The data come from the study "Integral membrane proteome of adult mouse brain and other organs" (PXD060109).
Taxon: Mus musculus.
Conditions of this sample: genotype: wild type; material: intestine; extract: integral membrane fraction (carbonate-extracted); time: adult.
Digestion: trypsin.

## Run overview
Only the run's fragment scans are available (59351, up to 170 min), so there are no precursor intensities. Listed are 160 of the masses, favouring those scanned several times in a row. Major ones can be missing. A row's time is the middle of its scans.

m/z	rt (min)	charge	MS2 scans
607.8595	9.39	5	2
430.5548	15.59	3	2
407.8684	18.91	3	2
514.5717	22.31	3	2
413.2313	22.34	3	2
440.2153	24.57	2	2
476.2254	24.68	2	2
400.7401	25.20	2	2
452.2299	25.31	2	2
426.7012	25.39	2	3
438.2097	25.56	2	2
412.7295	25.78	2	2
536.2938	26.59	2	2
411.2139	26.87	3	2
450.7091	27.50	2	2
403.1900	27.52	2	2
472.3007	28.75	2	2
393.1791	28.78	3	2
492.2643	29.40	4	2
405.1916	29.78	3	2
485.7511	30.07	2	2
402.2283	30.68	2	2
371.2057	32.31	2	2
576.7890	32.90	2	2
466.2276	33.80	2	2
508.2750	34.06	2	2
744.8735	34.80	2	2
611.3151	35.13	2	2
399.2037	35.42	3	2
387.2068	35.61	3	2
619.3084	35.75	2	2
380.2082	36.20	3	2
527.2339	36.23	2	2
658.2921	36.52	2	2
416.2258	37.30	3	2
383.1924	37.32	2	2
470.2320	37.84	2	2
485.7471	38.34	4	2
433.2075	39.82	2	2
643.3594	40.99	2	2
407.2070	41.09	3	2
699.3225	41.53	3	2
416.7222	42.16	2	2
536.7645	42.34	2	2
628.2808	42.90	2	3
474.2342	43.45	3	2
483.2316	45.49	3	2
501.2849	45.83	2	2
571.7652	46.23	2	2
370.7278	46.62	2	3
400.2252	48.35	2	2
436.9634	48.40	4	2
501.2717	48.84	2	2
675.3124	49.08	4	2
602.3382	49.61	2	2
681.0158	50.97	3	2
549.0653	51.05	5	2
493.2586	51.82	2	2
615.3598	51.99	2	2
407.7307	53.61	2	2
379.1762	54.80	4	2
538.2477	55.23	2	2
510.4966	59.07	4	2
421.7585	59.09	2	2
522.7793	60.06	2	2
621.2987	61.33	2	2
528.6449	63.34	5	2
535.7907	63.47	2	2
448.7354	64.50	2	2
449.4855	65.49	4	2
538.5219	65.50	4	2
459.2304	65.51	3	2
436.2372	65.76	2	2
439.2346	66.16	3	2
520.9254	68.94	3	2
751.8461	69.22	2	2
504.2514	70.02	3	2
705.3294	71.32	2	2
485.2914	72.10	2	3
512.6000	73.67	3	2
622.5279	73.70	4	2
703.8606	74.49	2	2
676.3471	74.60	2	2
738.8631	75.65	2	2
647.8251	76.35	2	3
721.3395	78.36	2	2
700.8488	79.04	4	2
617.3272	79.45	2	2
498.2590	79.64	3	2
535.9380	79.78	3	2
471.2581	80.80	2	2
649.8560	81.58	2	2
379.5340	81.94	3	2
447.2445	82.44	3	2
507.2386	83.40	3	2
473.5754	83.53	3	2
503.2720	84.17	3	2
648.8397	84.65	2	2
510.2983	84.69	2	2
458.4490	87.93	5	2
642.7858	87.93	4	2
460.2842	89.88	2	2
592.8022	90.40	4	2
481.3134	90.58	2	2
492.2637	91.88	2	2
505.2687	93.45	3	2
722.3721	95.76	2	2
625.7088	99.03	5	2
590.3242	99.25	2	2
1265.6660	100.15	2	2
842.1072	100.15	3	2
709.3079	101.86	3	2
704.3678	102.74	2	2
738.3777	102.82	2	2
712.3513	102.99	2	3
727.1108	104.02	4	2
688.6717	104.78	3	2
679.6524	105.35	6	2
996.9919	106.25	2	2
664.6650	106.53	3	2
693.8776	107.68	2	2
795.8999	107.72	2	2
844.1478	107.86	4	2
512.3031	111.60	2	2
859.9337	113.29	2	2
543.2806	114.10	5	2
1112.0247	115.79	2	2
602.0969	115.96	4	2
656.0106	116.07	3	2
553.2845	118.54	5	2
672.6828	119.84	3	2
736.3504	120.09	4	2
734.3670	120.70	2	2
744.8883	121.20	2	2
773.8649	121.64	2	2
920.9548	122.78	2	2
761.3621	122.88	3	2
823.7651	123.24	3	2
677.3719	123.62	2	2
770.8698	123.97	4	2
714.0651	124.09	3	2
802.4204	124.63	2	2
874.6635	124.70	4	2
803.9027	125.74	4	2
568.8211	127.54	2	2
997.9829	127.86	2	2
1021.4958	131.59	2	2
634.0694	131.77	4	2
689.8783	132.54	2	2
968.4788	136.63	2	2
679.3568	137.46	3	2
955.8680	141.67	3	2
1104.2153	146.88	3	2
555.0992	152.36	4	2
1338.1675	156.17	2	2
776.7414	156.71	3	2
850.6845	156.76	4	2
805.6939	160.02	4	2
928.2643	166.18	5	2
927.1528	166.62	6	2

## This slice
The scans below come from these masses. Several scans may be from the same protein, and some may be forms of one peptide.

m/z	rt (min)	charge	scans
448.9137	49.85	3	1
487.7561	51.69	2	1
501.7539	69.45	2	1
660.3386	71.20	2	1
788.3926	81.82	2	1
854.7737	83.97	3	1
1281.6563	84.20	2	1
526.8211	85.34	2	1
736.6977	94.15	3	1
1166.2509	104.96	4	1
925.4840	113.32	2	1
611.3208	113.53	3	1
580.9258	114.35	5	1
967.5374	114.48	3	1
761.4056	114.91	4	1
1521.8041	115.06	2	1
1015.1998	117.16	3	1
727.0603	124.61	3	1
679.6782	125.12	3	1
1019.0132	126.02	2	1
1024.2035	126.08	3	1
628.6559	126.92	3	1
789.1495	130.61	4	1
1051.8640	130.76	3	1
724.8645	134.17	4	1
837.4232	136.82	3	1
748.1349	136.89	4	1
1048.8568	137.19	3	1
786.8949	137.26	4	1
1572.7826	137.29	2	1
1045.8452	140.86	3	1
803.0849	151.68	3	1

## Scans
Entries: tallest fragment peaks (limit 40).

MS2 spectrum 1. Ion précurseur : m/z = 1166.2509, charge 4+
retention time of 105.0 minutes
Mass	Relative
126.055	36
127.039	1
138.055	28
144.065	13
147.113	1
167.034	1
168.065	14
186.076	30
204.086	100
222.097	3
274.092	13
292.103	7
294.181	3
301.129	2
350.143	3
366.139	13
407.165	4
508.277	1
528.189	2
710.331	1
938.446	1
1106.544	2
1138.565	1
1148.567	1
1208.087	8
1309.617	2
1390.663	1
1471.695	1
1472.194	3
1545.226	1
Plausible peptides:
  KQDSPQYN(HexNAc6Hex4NeuAc2)LSIEVSDVDFK at M+1 (very likely)
What each peak is: ox HexNAc fragment (138.06), ox HexNAc fragment (144.07), y1 (147.11), ox HexNAc-2H2O (168.07), ox HexNAc-H2O (186.08), ox HexNAc (204.09), ox NeuAc-H2O (274.09), ox NeuAc (292.10), y2 (294.18), ox HexHexNAc (366.14), y4 (508.28), ox Hex2HexNAc (528.19), y6 (710.33), y8 (938.45), Y0^2 (1106.54), y10 (1138.57), Y1^2 (1208.09), Y2^2 (1309.62), Y3^2 (1390.66)

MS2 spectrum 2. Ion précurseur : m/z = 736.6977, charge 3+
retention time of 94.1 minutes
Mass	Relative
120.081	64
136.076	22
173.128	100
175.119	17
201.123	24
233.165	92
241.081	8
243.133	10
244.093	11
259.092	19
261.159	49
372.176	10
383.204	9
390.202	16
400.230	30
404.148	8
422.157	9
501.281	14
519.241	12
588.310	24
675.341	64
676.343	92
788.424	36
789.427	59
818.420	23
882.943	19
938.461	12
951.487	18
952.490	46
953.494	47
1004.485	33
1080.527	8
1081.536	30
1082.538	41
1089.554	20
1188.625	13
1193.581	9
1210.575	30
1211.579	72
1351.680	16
Plausible peptides:
  SIDQEGNIYVTQALDREEK (very likely)
What each peak is: imm. Y (136.08), a2 (173.13), b2 (201.12), y11^2 (676.34), y14^2 (818.42), y15^2 (882.94), y16-NH3^2 (938.46), y17^2 (1004.49), y9 (1089.55), y10 (1188.63), y11 (1351.68)

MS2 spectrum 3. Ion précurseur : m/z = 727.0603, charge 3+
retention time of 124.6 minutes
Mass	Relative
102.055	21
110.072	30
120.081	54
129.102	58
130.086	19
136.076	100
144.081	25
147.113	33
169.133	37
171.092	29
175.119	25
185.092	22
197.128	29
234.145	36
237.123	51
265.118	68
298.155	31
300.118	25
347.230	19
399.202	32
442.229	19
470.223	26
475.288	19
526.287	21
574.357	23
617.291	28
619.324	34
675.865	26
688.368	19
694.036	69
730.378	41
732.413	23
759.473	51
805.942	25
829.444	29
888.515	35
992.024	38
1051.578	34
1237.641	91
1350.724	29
Plausible peptides:
  VPSDGLFLIGEYEGKVQLSK (near certain)
What each peak is: imm. E (102.06), imm. F (120.08), y1-H2O (129.10), y1-NH3 (130.09), imm. Y (136.08), y1 (147.11), a2 (169.13), PS internal (185.09), b2 (197.13), y2 (234.15), PSD internal (300.12), y3 (347.23), PSDGL internal (470.22), y4 (475.29), y9^2 (526.29), y5 (574.36), PSDGLF internal (617.29), y11^2 (619.32), y12^2 (675.87), y19^3 (694.04), y13^2 (732.41), y7 (759.47), y14^2 (805.94), b8 (829.44), y8 (888.52), y18^2 (992.02), y9 (1051.58), y11 (1237.64), y12 (1350.72)

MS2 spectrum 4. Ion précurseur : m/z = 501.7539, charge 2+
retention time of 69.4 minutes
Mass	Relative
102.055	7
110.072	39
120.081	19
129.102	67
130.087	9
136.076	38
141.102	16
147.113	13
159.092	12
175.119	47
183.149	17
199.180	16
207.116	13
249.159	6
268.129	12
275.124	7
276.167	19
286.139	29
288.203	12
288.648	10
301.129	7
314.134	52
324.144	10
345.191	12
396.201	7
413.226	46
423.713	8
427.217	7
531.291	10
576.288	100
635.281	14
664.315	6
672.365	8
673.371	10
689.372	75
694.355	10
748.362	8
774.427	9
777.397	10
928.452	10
Plausible peptides:
  (fo)-DGLLYHTR (very likely)
What each peak is: imm. H (110.07), imm. Y (136.08), y1 (175.12), y2 (276.17), a3 (286.14), y4^2 (288.65), YH internal (301.13), b3 (314.13), y5^2 (345.19), y3-NH3 (396.20), y3 (413.23), b4 (427.22), y4 (576.29), y5 (689.37)

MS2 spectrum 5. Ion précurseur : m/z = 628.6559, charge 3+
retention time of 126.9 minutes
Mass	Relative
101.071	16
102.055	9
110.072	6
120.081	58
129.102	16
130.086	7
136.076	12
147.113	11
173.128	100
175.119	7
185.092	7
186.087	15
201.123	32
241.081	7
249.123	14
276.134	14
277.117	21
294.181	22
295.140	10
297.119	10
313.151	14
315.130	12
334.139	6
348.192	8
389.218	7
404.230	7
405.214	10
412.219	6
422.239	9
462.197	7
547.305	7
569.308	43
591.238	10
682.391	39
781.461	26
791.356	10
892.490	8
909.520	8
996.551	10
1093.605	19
Plausible peptides:
  SIFEGQEPSQVIFQFK (near certain)
What each peak is: imm. Q (101.07), imm. E (102.06), imm. F (120.08), y1-H2O (129.10), y1-NH3 (130.09), y1 (147.11), a2 (173.13), PS internal (185.09), GQ internal (186.09), b2 (201.12), FE-CO internal (249.12), FQ internal (276.13), FE internal (277.12), y2 (294.18), PSQ-H2O internal (295.14), EGQ-H2O internal (297.12), PSQ internal (313.15), EGQ internal (315.13), FEG internal (334.14), b3 (348.19), IFQ internal (389.22), y3-H2O (404.23), y3-NH3 (405.21), PSQV internal (412.22), y3 (422.24), FEGQ internal (462.20), y9^2 (547.31), y4 (569.31), y5 (682.39), y6 (781.46), b7 (791.36), y7-NH3 (892.49), y7 (909.52), y8 (996.55), y9 (1093.61)

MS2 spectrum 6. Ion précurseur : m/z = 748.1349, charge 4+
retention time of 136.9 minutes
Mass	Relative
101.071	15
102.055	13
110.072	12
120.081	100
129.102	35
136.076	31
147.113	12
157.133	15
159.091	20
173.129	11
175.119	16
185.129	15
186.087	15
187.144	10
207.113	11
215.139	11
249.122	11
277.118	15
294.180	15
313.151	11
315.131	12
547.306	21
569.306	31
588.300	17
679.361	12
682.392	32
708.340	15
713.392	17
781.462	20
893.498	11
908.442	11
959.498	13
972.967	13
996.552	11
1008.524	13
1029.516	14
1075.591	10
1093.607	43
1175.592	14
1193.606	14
Compared with scan 5, the neutral mass is about 1105.56 Da heavier. Recurring here: scan 5's y1, y2, y4, y5, y6, y8, y9 and y9^2.
Plausible peptides:
  FSGPLKPMTFSIFEGQEPSQVIFQFK (very likely)
What each peak is: imm. Q (101.07), imm. E (102.06), imm. F (120.08), y1-H2O (129.10), y1 (147.11), GQ internal (186.09), a2 (207.11), TF internal (249.12), FE internal (277.12), y2 (294.18), PSQ internal (313.15), EGQ internal (315.13), y9^2 (547.31), y4 (569.31), b11-H2O^2 (588.30), y5 (682.39), y6 (781.46), b9 (959.50), y8 (996.55), y9-H2O (1075.59), y9 (1093.61), b11-H2O (1175.59), b11 (1193.61)

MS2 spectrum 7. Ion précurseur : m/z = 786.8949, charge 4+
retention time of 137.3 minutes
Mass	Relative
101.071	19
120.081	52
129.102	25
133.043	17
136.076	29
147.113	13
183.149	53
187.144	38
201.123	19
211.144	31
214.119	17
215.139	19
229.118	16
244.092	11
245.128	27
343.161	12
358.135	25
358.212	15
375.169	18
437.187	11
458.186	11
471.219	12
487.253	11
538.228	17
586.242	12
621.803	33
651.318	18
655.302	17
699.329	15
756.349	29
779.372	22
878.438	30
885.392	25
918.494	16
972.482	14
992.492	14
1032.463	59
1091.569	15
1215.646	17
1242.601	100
Plausible peptides:
  TLC(cam)YIQVNVIDINDQIPIFETSNYGSK (near certain)
What each peak is: imm. Q (101.07), imm. F (120.08), y1-H2O (129.10), imm. C(cam) (133.04), imm. Y (136.08), y1 (147.11), IP-CO internal (183.15), a2 (187.14), ID-CO internal (201.12), IP internal (211.14), VN internal (214.12), b2 (215.14), ID internal (229.12), DQ internal (244.09), DIN internal (343.16), NDQ internal (358.14), PIF internal (358.21), b3 (375.17), LC(cam)Y internal (437.19), DIND internal (458.19), INDQ internal (471.22), PIFE internal (487.25), b4 (538.23), y11^2 (621.80), b5 (651.32), y6 (655.30), y7 (756.35), b6 (779.37), b7 (878.44), y8 (885.39), b8 (992.49), y9 (1032.46), b9 (1091.57), y11 (1242.60)

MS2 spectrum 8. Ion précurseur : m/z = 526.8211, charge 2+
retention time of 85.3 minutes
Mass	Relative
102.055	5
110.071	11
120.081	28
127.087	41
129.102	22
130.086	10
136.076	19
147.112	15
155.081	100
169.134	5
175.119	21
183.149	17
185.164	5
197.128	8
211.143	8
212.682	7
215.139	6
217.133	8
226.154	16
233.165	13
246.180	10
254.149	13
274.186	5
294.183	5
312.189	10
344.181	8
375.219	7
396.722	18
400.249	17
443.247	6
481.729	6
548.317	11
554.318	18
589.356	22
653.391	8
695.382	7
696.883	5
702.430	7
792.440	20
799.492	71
Plausible peptides:
  GPVPITIEVK (near certain)
What each peak is: imm. E (102.06), a2 (127.09), y1-H2O (129.10), y1-NH3 (130.09), y1 (147.11), b2 (155.08), PV-CO internal (169.13), PI-CO internal (183.15), PV internal (197.13), PI internal (211.14), IT internal (215.14), a3 (226.15), y2 (246.18), b3 (254.15), PVP internal (294.18), PIT internal (312.19), TIE internal (344.18), y3 (375.22), y7^2 (400.25), TIEV internal (443.25), PITIE internal (554.32), y5 (589.36), y6 (702.43), y7 (799.49)

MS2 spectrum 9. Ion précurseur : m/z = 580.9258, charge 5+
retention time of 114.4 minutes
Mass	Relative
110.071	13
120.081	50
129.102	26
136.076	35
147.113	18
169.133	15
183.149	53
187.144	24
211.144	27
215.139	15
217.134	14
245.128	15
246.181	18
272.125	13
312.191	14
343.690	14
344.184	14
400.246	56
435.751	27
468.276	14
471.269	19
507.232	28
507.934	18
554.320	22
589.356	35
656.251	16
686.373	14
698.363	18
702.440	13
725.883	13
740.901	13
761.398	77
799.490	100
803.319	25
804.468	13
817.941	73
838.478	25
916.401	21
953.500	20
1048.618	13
Against scan 8, the neutral mass is about 1847.96 Da heavier. Recurring here: scan 8's y1, y2, y5, y6, y7 and y7^2.
Plausible peptides:
  AVHHLQLAALDSHGAIVDGPVPITIEVK (very likely)
What each peak is: imm. H (110.07), y1-H2O (129.10), y1 (147.11), PI-CO internal (183.15), IT-CO internal (187.14), PI internal (211.14), IT internal (215.14), y2 (246.18), VDG internal (272.13), PIT internal (312.19), b6^2 (343.69), TIE internal (344.18), y7^2 (400.25), b8^2 (435.75), b9^2 (471.27), b15^3 (507.93), PITIE internal (554.32), y5 (589.36), b6 (686.37), y6 (702.44), b14^2 (725.88), b15^2 (761.40), y7 (799.49), b16^2 (817.94), b19^2 (953.50)

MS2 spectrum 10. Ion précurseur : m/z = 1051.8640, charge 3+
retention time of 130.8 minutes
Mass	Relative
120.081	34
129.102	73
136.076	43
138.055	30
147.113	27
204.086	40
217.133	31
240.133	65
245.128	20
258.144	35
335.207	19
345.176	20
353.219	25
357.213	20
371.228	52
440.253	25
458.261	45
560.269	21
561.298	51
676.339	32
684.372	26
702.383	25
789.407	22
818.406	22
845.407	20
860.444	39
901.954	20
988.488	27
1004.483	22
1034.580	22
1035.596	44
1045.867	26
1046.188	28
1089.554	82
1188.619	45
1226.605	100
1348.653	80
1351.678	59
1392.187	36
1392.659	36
Relative to scan 2, this peptide measures about 945.50 Da heavier. The peaks in common include that scan's y9, y10, y11, y14^2 and y17^2.
Plausible peptides:
  EKLSPFPFSIDQEGNIYVTQALDREEK (near certain)
What each peak is: imm. F (120.08), y1-H2O (129.10), imm. Y (136.08), y1 (147.11), PF-CO internal (217.13), b2-H2O (240.13), PF internal (245.13), b2 (258.14), b3-H2O (353.22), b3 (371.23), b4-H2O (440.25), b4 (458.26), PFSID internal (560.27), y4 (561.30), b6-H2O (684.37), b6 (702.38), y6 (789.41), y14^2 (818.41), b15^2 (845.41), y7 (860.44), b16^2 (901.95), y8 (988.49), y17^2 (1004.48), prec-H2O^3 (1045.87), prec-NH3^3 (1046.19), y9 (1089.55), y10 (1188.62), y21^2 (1226.61), y23^2 (1348.65), y11 (1351.68), y24^2 (1392.19)

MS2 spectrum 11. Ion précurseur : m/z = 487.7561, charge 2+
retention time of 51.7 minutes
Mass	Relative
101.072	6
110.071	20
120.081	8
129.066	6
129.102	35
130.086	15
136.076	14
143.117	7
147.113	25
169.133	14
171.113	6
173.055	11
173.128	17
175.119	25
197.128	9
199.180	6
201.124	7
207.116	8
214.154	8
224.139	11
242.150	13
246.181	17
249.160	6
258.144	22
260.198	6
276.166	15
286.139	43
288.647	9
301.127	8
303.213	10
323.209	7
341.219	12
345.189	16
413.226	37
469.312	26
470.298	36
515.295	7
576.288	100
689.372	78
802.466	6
Compared with scan 4, the neutral mass is about 28.00 Da lighter. Recurring here: scan 4's y1, y2, y3, y4, y4^2, y5 and y5^2. Shifted by that mass: scan 4's b3 to 286.14.
Plausible peptides:
  DGLLYHTR (near certain)
What each peak is: imm. H (110.07), imm. Y (136.08), GL-CO internal (143.12), GL internal (171.11), b2 (173.06), y1 (175.12), a3 (258.14), y2 (276.17), b3 (286.14), y4^2 (288.65), YH internal (301.13), y5^2 (345.19), y3 (413.23), y4 (576.29), y5 (689.37)

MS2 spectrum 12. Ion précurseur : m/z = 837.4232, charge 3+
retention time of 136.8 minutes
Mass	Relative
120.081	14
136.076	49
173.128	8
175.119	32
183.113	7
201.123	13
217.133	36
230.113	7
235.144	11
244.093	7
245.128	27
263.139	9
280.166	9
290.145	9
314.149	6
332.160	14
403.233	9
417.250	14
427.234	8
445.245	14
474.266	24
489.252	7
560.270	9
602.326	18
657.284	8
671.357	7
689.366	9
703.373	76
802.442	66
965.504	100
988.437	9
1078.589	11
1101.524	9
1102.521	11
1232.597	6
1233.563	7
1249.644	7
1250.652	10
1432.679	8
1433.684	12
Plausible peptides:
  LSPFPFSIDQEGNIYVTQALDR (near certain)
What each peak is: imm. F (120.08), imm. Y (136.08), a2 (173.13), y1 (175.12), b2-H2O (183.11), b2 (201.12), PF-CO internal (217.13), TQ internal (230.11), YV-CO internal (235.14), DQ internal (244.09), PF internal (245.13), YV internal (263.14), b3-H2O (280.17), y2 (290.15), SPF-H2O internal (314.15), SPF internal (332.16), y3 (403.23), a4 (417.25), b4-H2O (427.23), b4 (445.25), y4 (474.27), PFPF internal (489.25), PFSID internal (560.27), y5 (602.33), b6-H2O (671.36), b6 (689.37), y6 (703.37), y7 (802.44), y8 (965.50), y9 (1078.59), y11 (1249.64), y11 M+1 (1250.65), b13 (1432.68), b13 M+1 (1433.68)

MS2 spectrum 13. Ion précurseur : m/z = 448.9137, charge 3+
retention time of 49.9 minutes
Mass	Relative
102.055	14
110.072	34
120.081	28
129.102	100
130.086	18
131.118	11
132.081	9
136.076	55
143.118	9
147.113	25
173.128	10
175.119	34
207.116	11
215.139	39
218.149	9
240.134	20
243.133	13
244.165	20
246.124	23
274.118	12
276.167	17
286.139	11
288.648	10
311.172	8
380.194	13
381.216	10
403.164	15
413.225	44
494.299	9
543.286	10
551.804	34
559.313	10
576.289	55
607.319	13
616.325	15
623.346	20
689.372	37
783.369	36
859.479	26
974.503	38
Relative to scan 11, this peptide measures about 370.22 Da heavier. Shared peaks include that scan's y1, y2, y3, y4, y4^2 and y5.
Plausible peptides:
  IEKDGLLYHTR (near certain)
What each peak is: imm. E (102.06), imm. H (110.07), imm. Y (136.08), y1 (175.12), y3^2 (207.12), a2 (215.14), b2 (243.13), y2 (276.17), DGL internal (286.14), y4^2 (288.65), y3 (413.23), y9^2 (551.80), y4 (576.29), y10-H2O^2 (607.32), y10^2 (616.33), y5 (689.37), y7 (859.48), y8 (974.50)

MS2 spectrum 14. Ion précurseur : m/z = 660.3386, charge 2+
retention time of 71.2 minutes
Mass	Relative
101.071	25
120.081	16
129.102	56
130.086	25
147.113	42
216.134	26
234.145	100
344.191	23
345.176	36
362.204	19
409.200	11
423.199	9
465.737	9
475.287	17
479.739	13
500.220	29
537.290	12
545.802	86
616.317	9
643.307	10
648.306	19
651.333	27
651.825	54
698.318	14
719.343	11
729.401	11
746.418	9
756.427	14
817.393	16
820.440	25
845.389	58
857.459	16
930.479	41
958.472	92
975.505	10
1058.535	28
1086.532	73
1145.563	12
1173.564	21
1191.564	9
Plausible peptides:
  NDNRPTFLQSK (near certain)
What each peak is: imm. Q (101.07), imm. F (120.08), y1-H2O (129.10), y1-NH3 (130.09), y1 (147.11), y2-H2O (216.13), y2 (234.15), y3-H2O (344.19), y3-NH3 (345.18), y3 (362.20), b7^2 (423.20), y4 (475.29), b8^2 (479.74), b4 (500.22), y9-NH3^2 (537.29), y9^2 (545.80), prec-H2O^2 (651.33), prec-NH3^2 (651.83), b6 (698.32), a7 (817.39), b7 (845.39), a8 (930.48), b8 (958.47), a9 (1058.54), b9 (1086.53), a10 (1145.56), b10 (1173.56)

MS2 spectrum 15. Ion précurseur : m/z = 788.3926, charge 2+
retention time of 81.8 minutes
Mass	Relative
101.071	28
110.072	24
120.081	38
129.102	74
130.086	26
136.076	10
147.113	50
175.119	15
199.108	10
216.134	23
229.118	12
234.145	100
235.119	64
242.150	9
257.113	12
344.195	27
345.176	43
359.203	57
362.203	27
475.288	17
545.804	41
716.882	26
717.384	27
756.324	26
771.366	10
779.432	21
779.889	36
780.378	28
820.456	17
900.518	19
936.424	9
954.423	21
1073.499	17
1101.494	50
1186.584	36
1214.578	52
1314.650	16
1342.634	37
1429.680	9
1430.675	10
Relative to scan 14, the neutral mass is about 256.11 Da heavier. Recurring here: that scan's y1, y2, y3, y4 and y9^2. Moved by the same mass: scan 14's b4 to 756.32 (b6 here), b6 to 954.42 (b8 here), b7 to 1101.49 (b9 here), b8 to 1214.58 (b10 here), b9 to 1342.63 (b11 here).
Plausible peptides:
  (fo)-DINDNRPTFLQSK (likely)
What each peak is: imm. Q (101.07), imm. F (120.08), y1-H2O (129.10), y1-NH3 (130.09), y1 (147.11), PT internal (199.11), y2-H2O (216.13), a2 (229.12), y2 (234.15), LQ internal (242.15), b2 (257.11), y3-H2O (344.20), y3-NH3 (345.18), y3 (362.20), y4 (475.29), y9^2 (545.80), y12^2 (716.88), y12^2 M+1 (717.38), b6 (756.32), y7 (820.46), b8-H2O (936.42), b8 (954.42), a9 (1073.50), b9 (1101.49), a10 (1186.58), b10 (1214.58), a11 (1314.65), b11 (1342.63), b12 (1429.68), b12 M+1 (1430.68)

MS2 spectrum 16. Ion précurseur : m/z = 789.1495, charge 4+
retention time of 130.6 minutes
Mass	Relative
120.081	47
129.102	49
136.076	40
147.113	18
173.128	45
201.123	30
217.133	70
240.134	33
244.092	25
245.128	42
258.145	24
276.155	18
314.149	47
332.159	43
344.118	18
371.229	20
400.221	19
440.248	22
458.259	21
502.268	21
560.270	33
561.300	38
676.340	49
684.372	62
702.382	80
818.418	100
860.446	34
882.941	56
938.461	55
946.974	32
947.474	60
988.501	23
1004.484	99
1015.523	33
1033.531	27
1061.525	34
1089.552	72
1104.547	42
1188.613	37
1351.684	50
Same neutral mass as scan 10, in a different charge state and at about the same time. Shared peaks include scan 10's y4, y7, y8, y9, y10, y11, y14^2 and y17^2.
Plausible peptides:
  EKLSPFPFSIDQEGNIYVTQALDREEK (near certain)
What each peak is: imm. F (120.08), y1-H2O (129.10), imm. Y (136.08), y1 (147.11), LS-CO internal (173.13), LS internal (201.12), PF-CO internal (217.13), b2-H2O (240.13), DQ internal (244.09), PF internal (245.13), b2 (258.15), y2 (276.16), SPF-H2O internal (314.15), SPF internal (332.16), b3 (371.23), b7^2 (400.22), b4-H2O (440.25), b4 (458.26), PFSID internal (560.27), y4 (561.30), y11^2 (676.34), b6-H2O (684.37), b6 (702.38), y14^2 (818.42), y7 (860.45), y15^2 (882.94), y16-NH3^2 (938.46), y16^2 (946.97), y16^2 M+1 (947.47), y8 (988.50), y17^2 (1004.48), b9-H2O (1015.52), b9 (1033.53), y9 (1089.55), y19^2 (1104.55), y10 (1188.61), y11 (1351.68)

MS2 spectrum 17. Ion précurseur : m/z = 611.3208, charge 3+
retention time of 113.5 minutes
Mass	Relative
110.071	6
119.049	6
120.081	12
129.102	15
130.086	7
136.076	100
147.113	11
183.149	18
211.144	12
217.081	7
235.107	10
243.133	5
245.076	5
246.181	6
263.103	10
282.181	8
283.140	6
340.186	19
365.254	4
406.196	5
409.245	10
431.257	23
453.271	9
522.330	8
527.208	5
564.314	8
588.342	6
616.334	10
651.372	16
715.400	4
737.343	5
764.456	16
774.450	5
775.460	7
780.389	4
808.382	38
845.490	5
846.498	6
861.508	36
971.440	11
Plausible peptides:
  DEN(-nh3)GKPLAYPLEIYVK (likely)
What each peak is: y1-H2O (129.10), y1-NH3 (130.09), imm. Y (136.08), y1 (147.11), PL-CO internal (183.15), PL internal (211.14), a2 (217.08), AY internal (235.11), LE internal (243.13), b2 (245.08), y2 (246.18), PLA internal (282.18), N(-nh3)GK internal (283.14), PLE internal (340.19), EIY internal (406.20), y3 (409.25), y7^2 (431.26), PLEI internal (453.27), y4 (522.33), b5 (527.21), PLEIY internal (616.33), y5 (651.37), PLEIYV internal (715.40), b7 (737.34), y6 (764.46), a8 (780.39), b8 (808.38), y7 (861.51), b9 (971.44)

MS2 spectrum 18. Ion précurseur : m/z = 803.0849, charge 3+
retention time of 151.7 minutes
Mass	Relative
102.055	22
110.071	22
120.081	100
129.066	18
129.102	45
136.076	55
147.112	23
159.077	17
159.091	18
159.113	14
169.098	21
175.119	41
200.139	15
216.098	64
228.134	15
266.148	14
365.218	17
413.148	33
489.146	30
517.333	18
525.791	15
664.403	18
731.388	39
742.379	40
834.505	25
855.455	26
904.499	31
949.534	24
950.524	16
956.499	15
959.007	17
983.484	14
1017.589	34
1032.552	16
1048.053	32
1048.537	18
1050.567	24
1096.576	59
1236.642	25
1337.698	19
Plausible peptides:
  TNPPAVTFELTGETDGIFKIEK (very likely)
What each peak is: imm. E (102.06), imm. F (120.08), y1-H2O (129.10), y1 (147.11), TG internal (159.08), PA internal (169.10), b2 (216.10), PPA internal (266.15), PPAV internal (365.22), y4 (517.33), y9^2 (525.79), y5 (664.40), y20^3 (731.39), y7 (834.51), y8 (949.53), y19^2 (1048.05), y9 (1050.57), y20^2 (1096.58), y11 (1236.64), y12 (1337.70)

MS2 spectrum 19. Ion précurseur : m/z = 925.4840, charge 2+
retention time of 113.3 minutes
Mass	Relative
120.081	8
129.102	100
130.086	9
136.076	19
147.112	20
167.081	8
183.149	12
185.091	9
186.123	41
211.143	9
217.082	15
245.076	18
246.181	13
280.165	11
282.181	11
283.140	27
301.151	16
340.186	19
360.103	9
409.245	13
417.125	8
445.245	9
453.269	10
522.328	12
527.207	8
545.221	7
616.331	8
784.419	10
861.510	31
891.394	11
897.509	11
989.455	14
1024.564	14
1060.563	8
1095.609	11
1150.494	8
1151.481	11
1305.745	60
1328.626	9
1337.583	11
Plausible peptides:
  DEN(deam)GKPLAYPLEIYVK (near certain)
What each peak is: y1-H2O (129.10), y1-NH3 (130.09), imm. Y (136.08), y1 (147.11), PL-CO internal (183.15), GK internal (186.12), PL internal (211.14), a2 (217.08), b2 (245.08), y2 (246.18), PLA internal (282.18), N(deam)GK internal (301.15), PLE internal (340.19), b3 (360.10), y3 (409.25), b4 (417.13), PLAY internal (445.25), PLEI internal (453.27), y4 (522.33), b5-H2O (527.21), b5 (545.22), PLEIY internal (616.33), y7 (861.51), b9 (989.46), y8 (1024.56), y9 (1095.61), y11 (1305.75), b12 (1328.63)

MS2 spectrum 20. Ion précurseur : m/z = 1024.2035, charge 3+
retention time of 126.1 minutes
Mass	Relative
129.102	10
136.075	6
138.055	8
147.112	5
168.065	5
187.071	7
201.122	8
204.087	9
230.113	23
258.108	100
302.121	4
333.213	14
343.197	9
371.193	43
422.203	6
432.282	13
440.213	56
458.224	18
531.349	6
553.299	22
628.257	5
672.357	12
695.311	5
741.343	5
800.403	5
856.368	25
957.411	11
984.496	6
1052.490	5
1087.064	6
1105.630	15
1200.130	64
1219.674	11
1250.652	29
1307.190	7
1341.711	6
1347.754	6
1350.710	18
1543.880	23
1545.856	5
Plausible peptides:
  (fo)-TGAISLTPEGSQELDPVKNPSYNLVVSVK (very likely)
What each peak is: y1-H2O (129.10), imm. Y (136.08), y1 (147.11), b2 (187.07), IS internal (201.12), a3 (230.11), b3 (258.11), y3 (333.21), a4 (343.20), b4 (371.19), y4 (432.28), b5-H2O (440.21), b5 (458.22), y5 (531.35), b6-H2O (553.30), PEGSQE internal (628.26), b7 (672.36), y20^2 (1087.06), y10 (1105.63), y22^2 (1200.13), y11 (1219.67), y23^2 (1250.65), y24^2 (1307.19), y25-H2O^2 (1341.71), y12 (1347.75), y25^2 (1350.71), y14 (1543.88)

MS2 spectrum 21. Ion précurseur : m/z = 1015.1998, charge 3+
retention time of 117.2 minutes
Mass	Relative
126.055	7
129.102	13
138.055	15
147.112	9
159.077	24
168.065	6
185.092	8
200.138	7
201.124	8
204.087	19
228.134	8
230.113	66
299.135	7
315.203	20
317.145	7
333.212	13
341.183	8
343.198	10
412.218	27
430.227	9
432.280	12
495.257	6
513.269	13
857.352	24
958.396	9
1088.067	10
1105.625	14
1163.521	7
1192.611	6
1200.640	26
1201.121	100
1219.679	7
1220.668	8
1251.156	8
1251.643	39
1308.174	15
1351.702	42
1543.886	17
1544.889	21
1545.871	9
Plausible peptides:
  TGAISLTPEGSQ(deam)ELDPVKNPSYNLVVSVK (toss-up)
  TGAISLTPEGSQELDPVKN(deam)PSYNLVVSVK (long shot)
Same sequence; the site is what is uncertain.
What each peak is (top candidate): y1-H2O (129.10), y1 (147.11), b2 (159.08), b3 (230.11), NPS internal (299.14), y3-H2O (315.20), y3 (333.21), b4 (343.20), b5-H2O (412.22), b5 (430.23), y4 (432.28), y10 (1105.63), y22^2 (1200.64), y11 (1219.68), y23^2 (1251.16), y14 (1543.89), y14 M+1 (1544.89)

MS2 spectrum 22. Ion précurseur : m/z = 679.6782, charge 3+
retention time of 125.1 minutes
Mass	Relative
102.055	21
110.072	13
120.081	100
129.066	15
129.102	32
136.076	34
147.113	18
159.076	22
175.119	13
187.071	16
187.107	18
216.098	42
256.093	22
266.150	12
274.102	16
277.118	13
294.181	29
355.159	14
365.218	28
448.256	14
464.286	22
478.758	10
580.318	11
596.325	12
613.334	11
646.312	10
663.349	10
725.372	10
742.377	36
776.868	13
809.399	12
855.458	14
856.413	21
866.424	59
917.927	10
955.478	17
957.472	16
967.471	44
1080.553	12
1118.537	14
Relative to scan 18, the neutral mass is about 370.22 Da lighter. The peaks in common include scan 18's b2 and y1. Shifted by that mass: that scan's y5 to 294.18 (y2 here), y7 to 464.29 (y4 here), y11 to 866.42 (y8 here), y12 to 967.47 (y9 here).
Plausible peptides:
  TNPPAVTFELTGETDGIFK (near certain)
What each peak is: imm. E (102.06), imm. F (120.08), y1-H2O (129.10), y1 (147.11), TG internal (159.08), GE internal (187.07), b2 (216.10), TDG-H2O internal (256.09), PPA internal (266.15), TDG internal (274.10), FE internal (277.12), y2 (294.18), PPAV internal (365.22), y4 (464.29), PPAVTF internal (613.33), b7-H2O (663.35), y7 (809.40), y8 (866.42), b9 (957.47), y9 (967.47), y10 (1080.55)

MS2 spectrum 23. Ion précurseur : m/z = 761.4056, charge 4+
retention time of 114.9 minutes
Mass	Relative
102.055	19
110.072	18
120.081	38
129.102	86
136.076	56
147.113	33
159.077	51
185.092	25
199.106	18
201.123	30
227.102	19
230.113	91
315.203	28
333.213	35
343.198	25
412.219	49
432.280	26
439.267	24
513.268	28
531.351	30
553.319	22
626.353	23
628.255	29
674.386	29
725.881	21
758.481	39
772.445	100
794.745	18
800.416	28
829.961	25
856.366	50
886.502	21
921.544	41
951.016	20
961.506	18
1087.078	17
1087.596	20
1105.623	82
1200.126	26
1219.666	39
Against scan 20, this peptide measures about 28.00 Da lighter. The peaks in common include that scan's y1, y3, y4, y5, y10, y11, y20^2 and y22^2. Moved by the same mass: that scan's b2 to 159.08, b3 to 230.11, b4 to 343.20.
Plausible peptides:
  TGAISLTPEGSQELDPVKNPSYNLVVSVK (near certain)
What each peak is: imm. E (102.06), y1-H2O (129.10), imm. Y (136.08), y1 (147.11), b2 (159.08), PS internal (185.09), TP internal (199.11), IS internal (201.12), PE internal (227.10), b3 (230.11), y3-H2O (315.20), y3 (333.21), b4 (343.20), b5-H2O (412.22), y4 (432.28), PVKN internal (439.27), y5 (531.35), y10^2 (553.32), b7-H2O (626.35), PEGSQE internal (628.26), y12^2 (674.39), y7 (758.48), y14^2 (772.45), y22^3 (800.42), y15^2 (829.96), y16^2 (886.50), y8 (921.54), y17^2 (951.02), y20^2 (1087.08), y10 (1105.62), y22^2 (1200.13), y11 (1219.67)

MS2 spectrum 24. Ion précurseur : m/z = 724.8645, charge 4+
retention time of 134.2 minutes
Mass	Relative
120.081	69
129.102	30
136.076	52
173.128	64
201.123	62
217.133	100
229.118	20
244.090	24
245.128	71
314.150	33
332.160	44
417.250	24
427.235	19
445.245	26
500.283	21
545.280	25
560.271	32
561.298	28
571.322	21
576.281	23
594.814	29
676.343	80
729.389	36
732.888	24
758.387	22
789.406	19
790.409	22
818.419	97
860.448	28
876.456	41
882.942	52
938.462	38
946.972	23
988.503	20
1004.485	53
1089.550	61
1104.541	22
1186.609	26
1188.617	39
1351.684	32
Compared with scan 16, the neutral mass is about 257.14 Da lighter. Recurring here: scan 16's y10, y11, y11^2, y14^2, y15^2, y16^2, y17^2 and y19^2. Shifted by that mass: that scan's b4 to 201.12 (b2 here), b6 to 445.25 (b4 here).
Plausible peptides:
  LSPFPFSIDQEGNIYVTQALDREEK (near certain)
What each peak is: imm. F (120.08), y1-H2O (129.10), imm. Y (136.08), a2 (173.13), b2 (201.12), PF-CO internal (217.13), ID internal (229.12), DQ internal (244.09), PF internal (245.13), SPF-H2O internal (314.15), SPF internal (332.16), a4 (417.25), b4-H2O (427.24), b4 (445.25), y9^2 (545.28), PFSID internal (560.27), y4 (561.30), PFPFS internal (576.28), y10^2 (594.81), y11^2 (676.34), y12^2 (732.89), b7-H2O (758.39), y6 (789.41), y14^2 (818.42), y7 (860.45), y15^2 (882.94), y16-NH3^2 (938.46), y16^2 (946.97), y8 (988.50), y17^2 (1004.49), y9 (1089.55), y19^2 (1104.54), y10 (1188.62), y11 (1351.68)
Probably co-isolated: GWLKIDSVTGEIFSAAPLDR [z=3] - y4 (500.28), y5 (571.32), y7 (729.39), y8 (876.46), b11 (1186.61)

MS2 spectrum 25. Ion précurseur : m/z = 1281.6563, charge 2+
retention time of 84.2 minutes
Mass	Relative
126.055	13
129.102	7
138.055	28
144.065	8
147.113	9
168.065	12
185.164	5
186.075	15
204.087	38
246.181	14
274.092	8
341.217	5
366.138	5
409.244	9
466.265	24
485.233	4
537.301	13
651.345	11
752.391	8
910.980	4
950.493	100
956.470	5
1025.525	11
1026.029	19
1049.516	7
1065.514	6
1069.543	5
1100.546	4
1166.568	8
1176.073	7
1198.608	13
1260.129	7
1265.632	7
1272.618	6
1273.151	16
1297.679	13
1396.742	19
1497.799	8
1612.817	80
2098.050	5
Plausible peptides:
  IVQGDTEGRLEVVTDPTTNAGYVK (near certain)
What each peak is: y1-H2O (129.10), y1 (147.11), a2 (185.16), y2 (246.18), b3 (341.22), y3 (409.24), y4 (466.27), PTTNA internal (485.23), y5 (537.30), y6 (651.35), y7 (752.39), y9 (950.49), b9 (956.47), y19^2 (1025.53), y19^2 M+1 (1026.03), y10 (1065.51), y11 (1166.57), b11 (1198.61), y12 (1265.63), prec-NH3^2 (1273.15), b12 (1297.68), b13 (1396.74), b14 (1497.80), b15 (1612.82)

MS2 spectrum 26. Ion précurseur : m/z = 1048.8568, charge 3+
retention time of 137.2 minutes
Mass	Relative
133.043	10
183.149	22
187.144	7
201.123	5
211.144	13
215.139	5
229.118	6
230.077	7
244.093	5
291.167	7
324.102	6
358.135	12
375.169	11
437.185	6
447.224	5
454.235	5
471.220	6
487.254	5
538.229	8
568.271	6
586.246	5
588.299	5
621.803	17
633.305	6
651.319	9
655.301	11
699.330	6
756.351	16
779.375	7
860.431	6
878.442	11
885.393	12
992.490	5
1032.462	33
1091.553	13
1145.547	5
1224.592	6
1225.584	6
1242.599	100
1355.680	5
Same neutral mass as scan 7, at another charge and at about the same time. The peaks in common include scan 7's b8, b9, y6, y7, y8, y9, y11 and y11^2.
Plausible peptides:
  TLC(cam)YIQVNVIDINDQIPIFETSNYGSK (near certain)
What each peak is: imm. C(cam) (133.04), IP-CO internal (183.15), a2 (187.14), ID-CO internal (201.12), IP internal (211.14), b2 (215.14), ID internal (229.12), ND internal (230.08), DQ internal (244.09), y3 (291.17), C(cam)Y internal (324.10), NDQ internal (358.14), b3 (375.17), LC(cam)Y internal (437.19), INDQ internal (471.22), PIFE internal (487.25), b4 (538.23), y5 (568.27), PIFET internal (588.30), y11^2 (621.80), b5-H2O (633.31), b5 (651.32), y6 (655.30), y7 (756.35), b6 (779.38), b7-H2O (860.43), b7 (878.44), y8 (885.39), b8 (992.49), y9 (1032.46), b9 (1091.55), y10 (1145.55), y11-H2O (1224.59), y11 (1242.60), y12 (1355.68)

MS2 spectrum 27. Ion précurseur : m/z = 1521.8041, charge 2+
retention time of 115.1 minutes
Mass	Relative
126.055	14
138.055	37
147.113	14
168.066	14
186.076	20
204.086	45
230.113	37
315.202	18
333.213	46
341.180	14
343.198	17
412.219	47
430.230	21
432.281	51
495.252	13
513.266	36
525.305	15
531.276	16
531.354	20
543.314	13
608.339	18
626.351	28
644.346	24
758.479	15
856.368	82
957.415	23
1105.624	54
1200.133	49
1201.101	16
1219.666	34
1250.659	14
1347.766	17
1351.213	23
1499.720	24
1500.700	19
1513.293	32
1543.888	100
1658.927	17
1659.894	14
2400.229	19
The same neutral mass as scan 23, at another charge and at about the same time. Shared peaks include that scan's y1, y3, y4, y5, y7, y10, y11 and y22^2.
Plausible peptides:
  TGAISLTPEGSQELDPVKNPSYNLVVSVK (near certain)
What each peak is: y1 (147.11), b3 (230.11), y3-H2O (315.20), y3 (333.21), b4 (343.20), b5-H2O (412.22), b5 (430.23), y4 (432.28), b6-H2O (525.31), y5 (531.35), b6 (543.31), b7-H2O (626.35), y7 (758.48), y10 (1105.62), y22^2 (1200.13), y11 (1219.67), y23^2 (1250.66), y12 (1347.77), b15 (1499.72), prec-NH3^2 (1513.29), y14 (1543.89), y15 (1658.93)

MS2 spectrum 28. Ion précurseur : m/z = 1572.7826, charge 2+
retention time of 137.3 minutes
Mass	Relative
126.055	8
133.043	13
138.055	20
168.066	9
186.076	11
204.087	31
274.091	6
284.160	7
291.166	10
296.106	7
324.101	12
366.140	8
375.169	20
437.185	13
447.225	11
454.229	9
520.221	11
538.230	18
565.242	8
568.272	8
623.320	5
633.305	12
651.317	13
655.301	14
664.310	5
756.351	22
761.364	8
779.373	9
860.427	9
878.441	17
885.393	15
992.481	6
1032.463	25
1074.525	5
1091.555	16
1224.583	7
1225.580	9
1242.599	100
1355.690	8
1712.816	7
Same neutral mass as scan 7, in a different charge state and at about the same time. Recurring here: that scan's b7, b8, b9, y6, y7, y8, y9 and y11.
Plausible peptides:
  TLC(cam)YIQVNVIDINDQIPIFETSNYGSK (near certain)
What each peak is: imm. C(cam) (133.04), y3 (291.17), C(cam)Y-CO internal (296.11), C(cam)Y internal (324.10), b3 (375.17), LC(cam)Y internal (437.19), y4 (454.23), b4-H2O (520.22), b4 (538.23), C(cam)YIQ internal (565.24), y5 (568.27), a5 (623.32), b5-H2O (633.31), b5 (651.32), y6 (655.30), y7 (756.35), b6-H2O (761.36), b6 (779.37), b7-H2O (860.43), b7 (878.44), y8 (885.39), b8 (992.48), y9 (1032.46), b9-NH3 (1074.53), b9 (1091.56), y11-H2O (1224.58), y11-NH3 (1225.58), y11 (1242.60), y12 (1355.69), y15 (1712.82)

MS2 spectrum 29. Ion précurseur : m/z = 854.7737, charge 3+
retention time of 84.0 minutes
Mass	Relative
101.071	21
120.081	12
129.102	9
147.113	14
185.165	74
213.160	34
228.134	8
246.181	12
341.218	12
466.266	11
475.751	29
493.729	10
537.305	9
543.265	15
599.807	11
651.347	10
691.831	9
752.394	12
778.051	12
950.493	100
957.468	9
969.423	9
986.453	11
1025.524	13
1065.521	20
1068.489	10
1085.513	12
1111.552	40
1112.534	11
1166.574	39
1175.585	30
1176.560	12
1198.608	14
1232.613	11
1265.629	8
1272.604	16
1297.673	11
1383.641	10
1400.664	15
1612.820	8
The same neutral mass as scan 25, at another charge and at about the same time. Shared peaks include that scan's y5, y6, y7, y9, y10, y11, y12 and y19^2.
Plausible peptides:
  IVQGDTEGRLEVVTDPTTNAGYVK (near certain)
What each peak is: imm. Q (101.07), y1-H2O (129.10), y1 (147.11), a2 (185.17), b2 (213.16), VQ internal (228.13), y2 (246.18), b3 (341.22), y4 (466.27), y9^2 (475.75), y5 (537.31), b11^2 (599.81), y6 (651.35), y7 (752.39), y9 (950.49), y19^2 (1025.52), y10 (1065.52), y21^2 (1111.55), y11 (1166.57), y22^2 (1175.59), b11 (1198.61), y12 (1265.63), b12 (1297.67), b15 (1612.82)

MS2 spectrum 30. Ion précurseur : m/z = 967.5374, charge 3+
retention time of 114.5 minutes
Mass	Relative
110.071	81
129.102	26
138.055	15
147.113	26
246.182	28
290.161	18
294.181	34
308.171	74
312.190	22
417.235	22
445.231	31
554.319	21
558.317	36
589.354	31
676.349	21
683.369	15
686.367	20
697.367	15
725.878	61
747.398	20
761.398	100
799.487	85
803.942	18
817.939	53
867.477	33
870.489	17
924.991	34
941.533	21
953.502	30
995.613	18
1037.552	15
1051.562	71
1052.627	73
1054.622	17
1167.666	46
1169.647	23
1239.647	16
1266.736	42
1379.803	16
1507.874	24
The same neutral mass as scan 9, at another charge and at about the same time. The peaks in common include scan 9's b14^2, b15^2, b16^2, b19^2, y1, y2, y5 and y7.
Plausible peptides:
  AVHHLQLAALDSHGAIVDGPVPITIEVK (near certain)
What each peak is: imm. H (110.07), y1-H2O (129.10), y1 (147.11), y2 (246.18), b3-H2O (290.16), PVP internal (294.18), b3 (308.17), PIT internal (312.19), a4 (417.24), b4 (445.23), PITIE internal (554.32), b5 (558.32), y5 (589.35), b6 (686.37), b13^2 (697.37), b14^2 (725.88), b15^2 (761.40), y7 (799.49), b16^2 (817.94), b17^2 (867.48), b8 (870.49), b18^2 (924.99), b9 (941.53), b19^2 (953.50), y9 (995.61), b21^2 (1051.56), y10 (1052.63), b10 (1054.62), y11 (1167.67), b11 (1169.65), b12-NH3 (1239.65), y12 (1266.74), y13 (1379.80), y15 (1507.87)

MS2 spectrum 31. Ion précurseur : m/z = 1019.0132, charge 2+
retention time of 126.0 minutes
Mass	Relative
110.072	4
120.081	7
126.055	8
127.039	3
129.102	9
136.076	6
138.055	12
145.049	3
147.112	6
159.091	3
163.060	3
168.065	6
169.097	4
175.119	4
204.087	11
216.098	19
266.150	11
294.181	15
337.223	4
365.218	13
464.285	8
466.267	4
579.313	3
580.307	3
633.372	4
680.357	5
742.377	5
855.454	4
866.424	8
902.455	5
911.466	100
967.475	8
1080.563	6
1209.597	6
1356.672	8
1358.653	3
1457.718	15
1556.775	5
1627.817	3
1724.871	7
Same neutral mass as scan 22, at another charge. Recurring here: that scan's b2, y1, y2, y4, y8, y9 and y10.
Plausible peptides:
  TNPPAVTFELTGETDGIFK (near certain)
What each peak is: imm. F (120.08), y1-H2O (129.10), y1 (147.11), PA internal (169.10), b2 (216.10), PPA internal (266.15), y2 (294.18), PPAV internal (365.22), y4 (464.29), PPAVT internal (466.27), y5 (579.31), b6 (580.31), y6 (680.36), y8 (866.42), y17-H2O^2 (902.46), y17^2 (911.47), y9 (967.48), y10 (1080.56), y11 (1209.60), y12 (1356.67), y13 (1457.72), y14 (1556.78), y15 (1627.82), y16 (1724.87)

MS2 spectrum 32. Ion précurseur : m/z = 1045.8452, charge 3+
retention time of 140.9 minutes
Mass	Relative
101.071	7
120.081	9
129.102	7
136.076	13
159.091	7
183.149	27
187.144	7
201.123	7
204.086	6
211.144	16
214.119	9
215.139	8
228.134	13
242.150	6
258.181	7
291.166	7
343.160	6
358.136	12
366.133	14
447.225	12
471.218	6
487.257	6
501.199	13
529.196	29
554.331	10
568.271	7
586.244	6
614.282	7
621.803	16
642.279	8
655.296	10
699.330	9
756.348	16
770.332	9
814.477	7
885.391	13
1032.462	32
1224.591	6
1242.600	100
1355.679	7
Relative to scan 26, the neutral mass is about 9.03 Da lighter. The peaks in common include scan 26's y5, y6, y7, y8, y9, y11, y11^2 and y12. Shifted by that mass: that scan's b3 to 366.13, b4 to 529.20, b5 to 642.28, b6 to 770.33.
Plausible peptides:
  TLC(triox)YIQVNVIDINDQIPIFETSNYGSK (very likely)
What each peak is: imm. Q (101.07), imm. F (120.08), y1-H2O (129.10), imm. Y (136.08), IP-CO internal (183.15), a2 (187.14), IP internal (211.14), VN internal (214.12), b2 (215.14), QV internal (228.13), IQ internal (242.15), y3 (291.17), DIN internal (343.16), NDQ internal (358.14), b3 (366.13), INDQ internal (471.22), PIFE internal (487.26), a4 (501.20), b4 (529.20), y5 (568.27), a5 (614.28), y11^2 (621.80), b5 (642.28), y6 (655.30), y7 (756.35), b6 (770.33), y8 (885.39), y9 (1032.46), y11-H2O (1224.59), y11 (1242.60), y12 (1355.68)

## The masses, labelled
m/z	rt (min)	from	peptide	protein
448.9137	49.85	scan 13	IEKDGLLYHTR	Cdh17
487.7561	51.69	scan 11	DGLLYHTR	Cdh17
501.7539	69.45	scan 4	(fo)-DGLLYHTR	Cdh17
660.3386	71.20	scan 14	NDNRPTFLQSK	Cdh17
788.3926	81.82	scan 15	(fo)-DINDNRPTFLQSK (uncertain)	Cdh17, if the peptide is right
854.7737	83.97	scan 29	IVQGDTEGRLEVVTDPTTNAGYVK	Cdh17
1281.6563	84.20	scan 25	IVQGDTEGRLEVVTDPTTNAGYVK	Cdh17
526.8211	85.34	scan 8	GPVPITIEVK	Cdh17
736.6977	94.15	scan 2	SIDQEGNIYVTQALDREEK	Cdh17
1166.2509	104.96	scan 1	KQDSPQYN(HexNAc6Hex4NeuAc2)LSIEVSDVDFK at M+1	Cdh17
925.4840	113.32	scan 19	DEN(deam)GKPLAYPLEIYVK	Cdh17
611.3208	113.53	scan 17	DEN(-nh3)GKPLAYPLEIYVK (uncertain)	Cdh17, if the peptide is right
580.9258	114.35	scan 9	AVHHLQLAALDSHGAIVDGPVPITIEVK	Cdh17
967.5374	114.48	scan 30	AVHHLQLAALDSHGAIVDGPVPITIEVK	Cdh17
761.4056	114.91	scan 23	TGAISLTPEGSQELDPVKNPSYNLVVSVK	Cdh17
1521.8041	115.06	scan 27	TGAISLTPEGSQELDPVKNPSYNLVVSVK	Cdh17
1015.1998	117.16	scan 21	TGAISLTPEGSQ(deam)ELDPVKNPSYNLVVSVK (only a guess)	Cdh17, if the peptide is right
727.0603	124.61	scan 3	VPSDGLFLIGEYEGKVQLSK	Cdh17
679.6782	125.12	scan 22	TNPPAVTFELTGETDGIFK	Cdh17
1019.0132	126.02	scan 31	TNPPAVTFELTGETDGIFK	Cdh17
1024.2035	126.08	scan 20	(fo)-TGAISLTPEGSQELDPVKNPSYNLVVSVK	Cdh17
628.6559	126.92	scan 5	SIFEGQEPSQVIFQFK	Cdh17
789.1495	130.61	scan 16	EKLSPFPFSIDQEGNIYVTQALDREEK	Cdh17
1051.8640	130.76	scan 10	EKLSPFPFSIDQEGNIYVTQALDREEK	Cdh17
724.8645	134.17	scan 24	LSPFPFSIDQEGNIYVTQALDREEK	Cdh17
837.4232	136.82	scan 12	LSPFPFSIDQEGNIYVTQALDR	Cdh17
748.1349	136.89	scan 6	FSGPLKPMTFSIFEGQEPSQVIFQFK	Cdh17
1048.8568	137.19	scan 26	TLC(cam)YIQVNVIDINDQIPIFETSNYGSK	Cdh17
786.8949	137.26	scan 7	TLC(cam)YIQVNVIDINDQIPIFETSNYGSK	Cdh17
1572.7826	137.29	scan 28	TLC(cam)YIQVNVIDINDQIPIFETSNYGSK	Cdh17
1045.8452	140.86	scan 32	TLC(triox)YIQVNVIDINDQIPIFETSNYGSK	Cdh17
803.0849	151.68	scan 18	TNPPAVTFELTGETDGIFKIEK	Cdh17

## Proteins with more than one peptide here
- Scans 1, 2, 3, 4, 5, 6, 7, 8, 9, 10, 11, 12, 13, 14, 16, 18, 19, 20, 22, 23, 24, 25, 26, 27, 28, 29, 30, 31 and 32: 19 peptides of Cadherin-17 (Cdh17, Q9R100). These scans cover residues 26-81, 89-116, 119-129, 185-213, 276-302, 313-328, 387-406, 411-456 and 490-513 of its 827 residues. Scans 15, 17 and 21 may belong here too.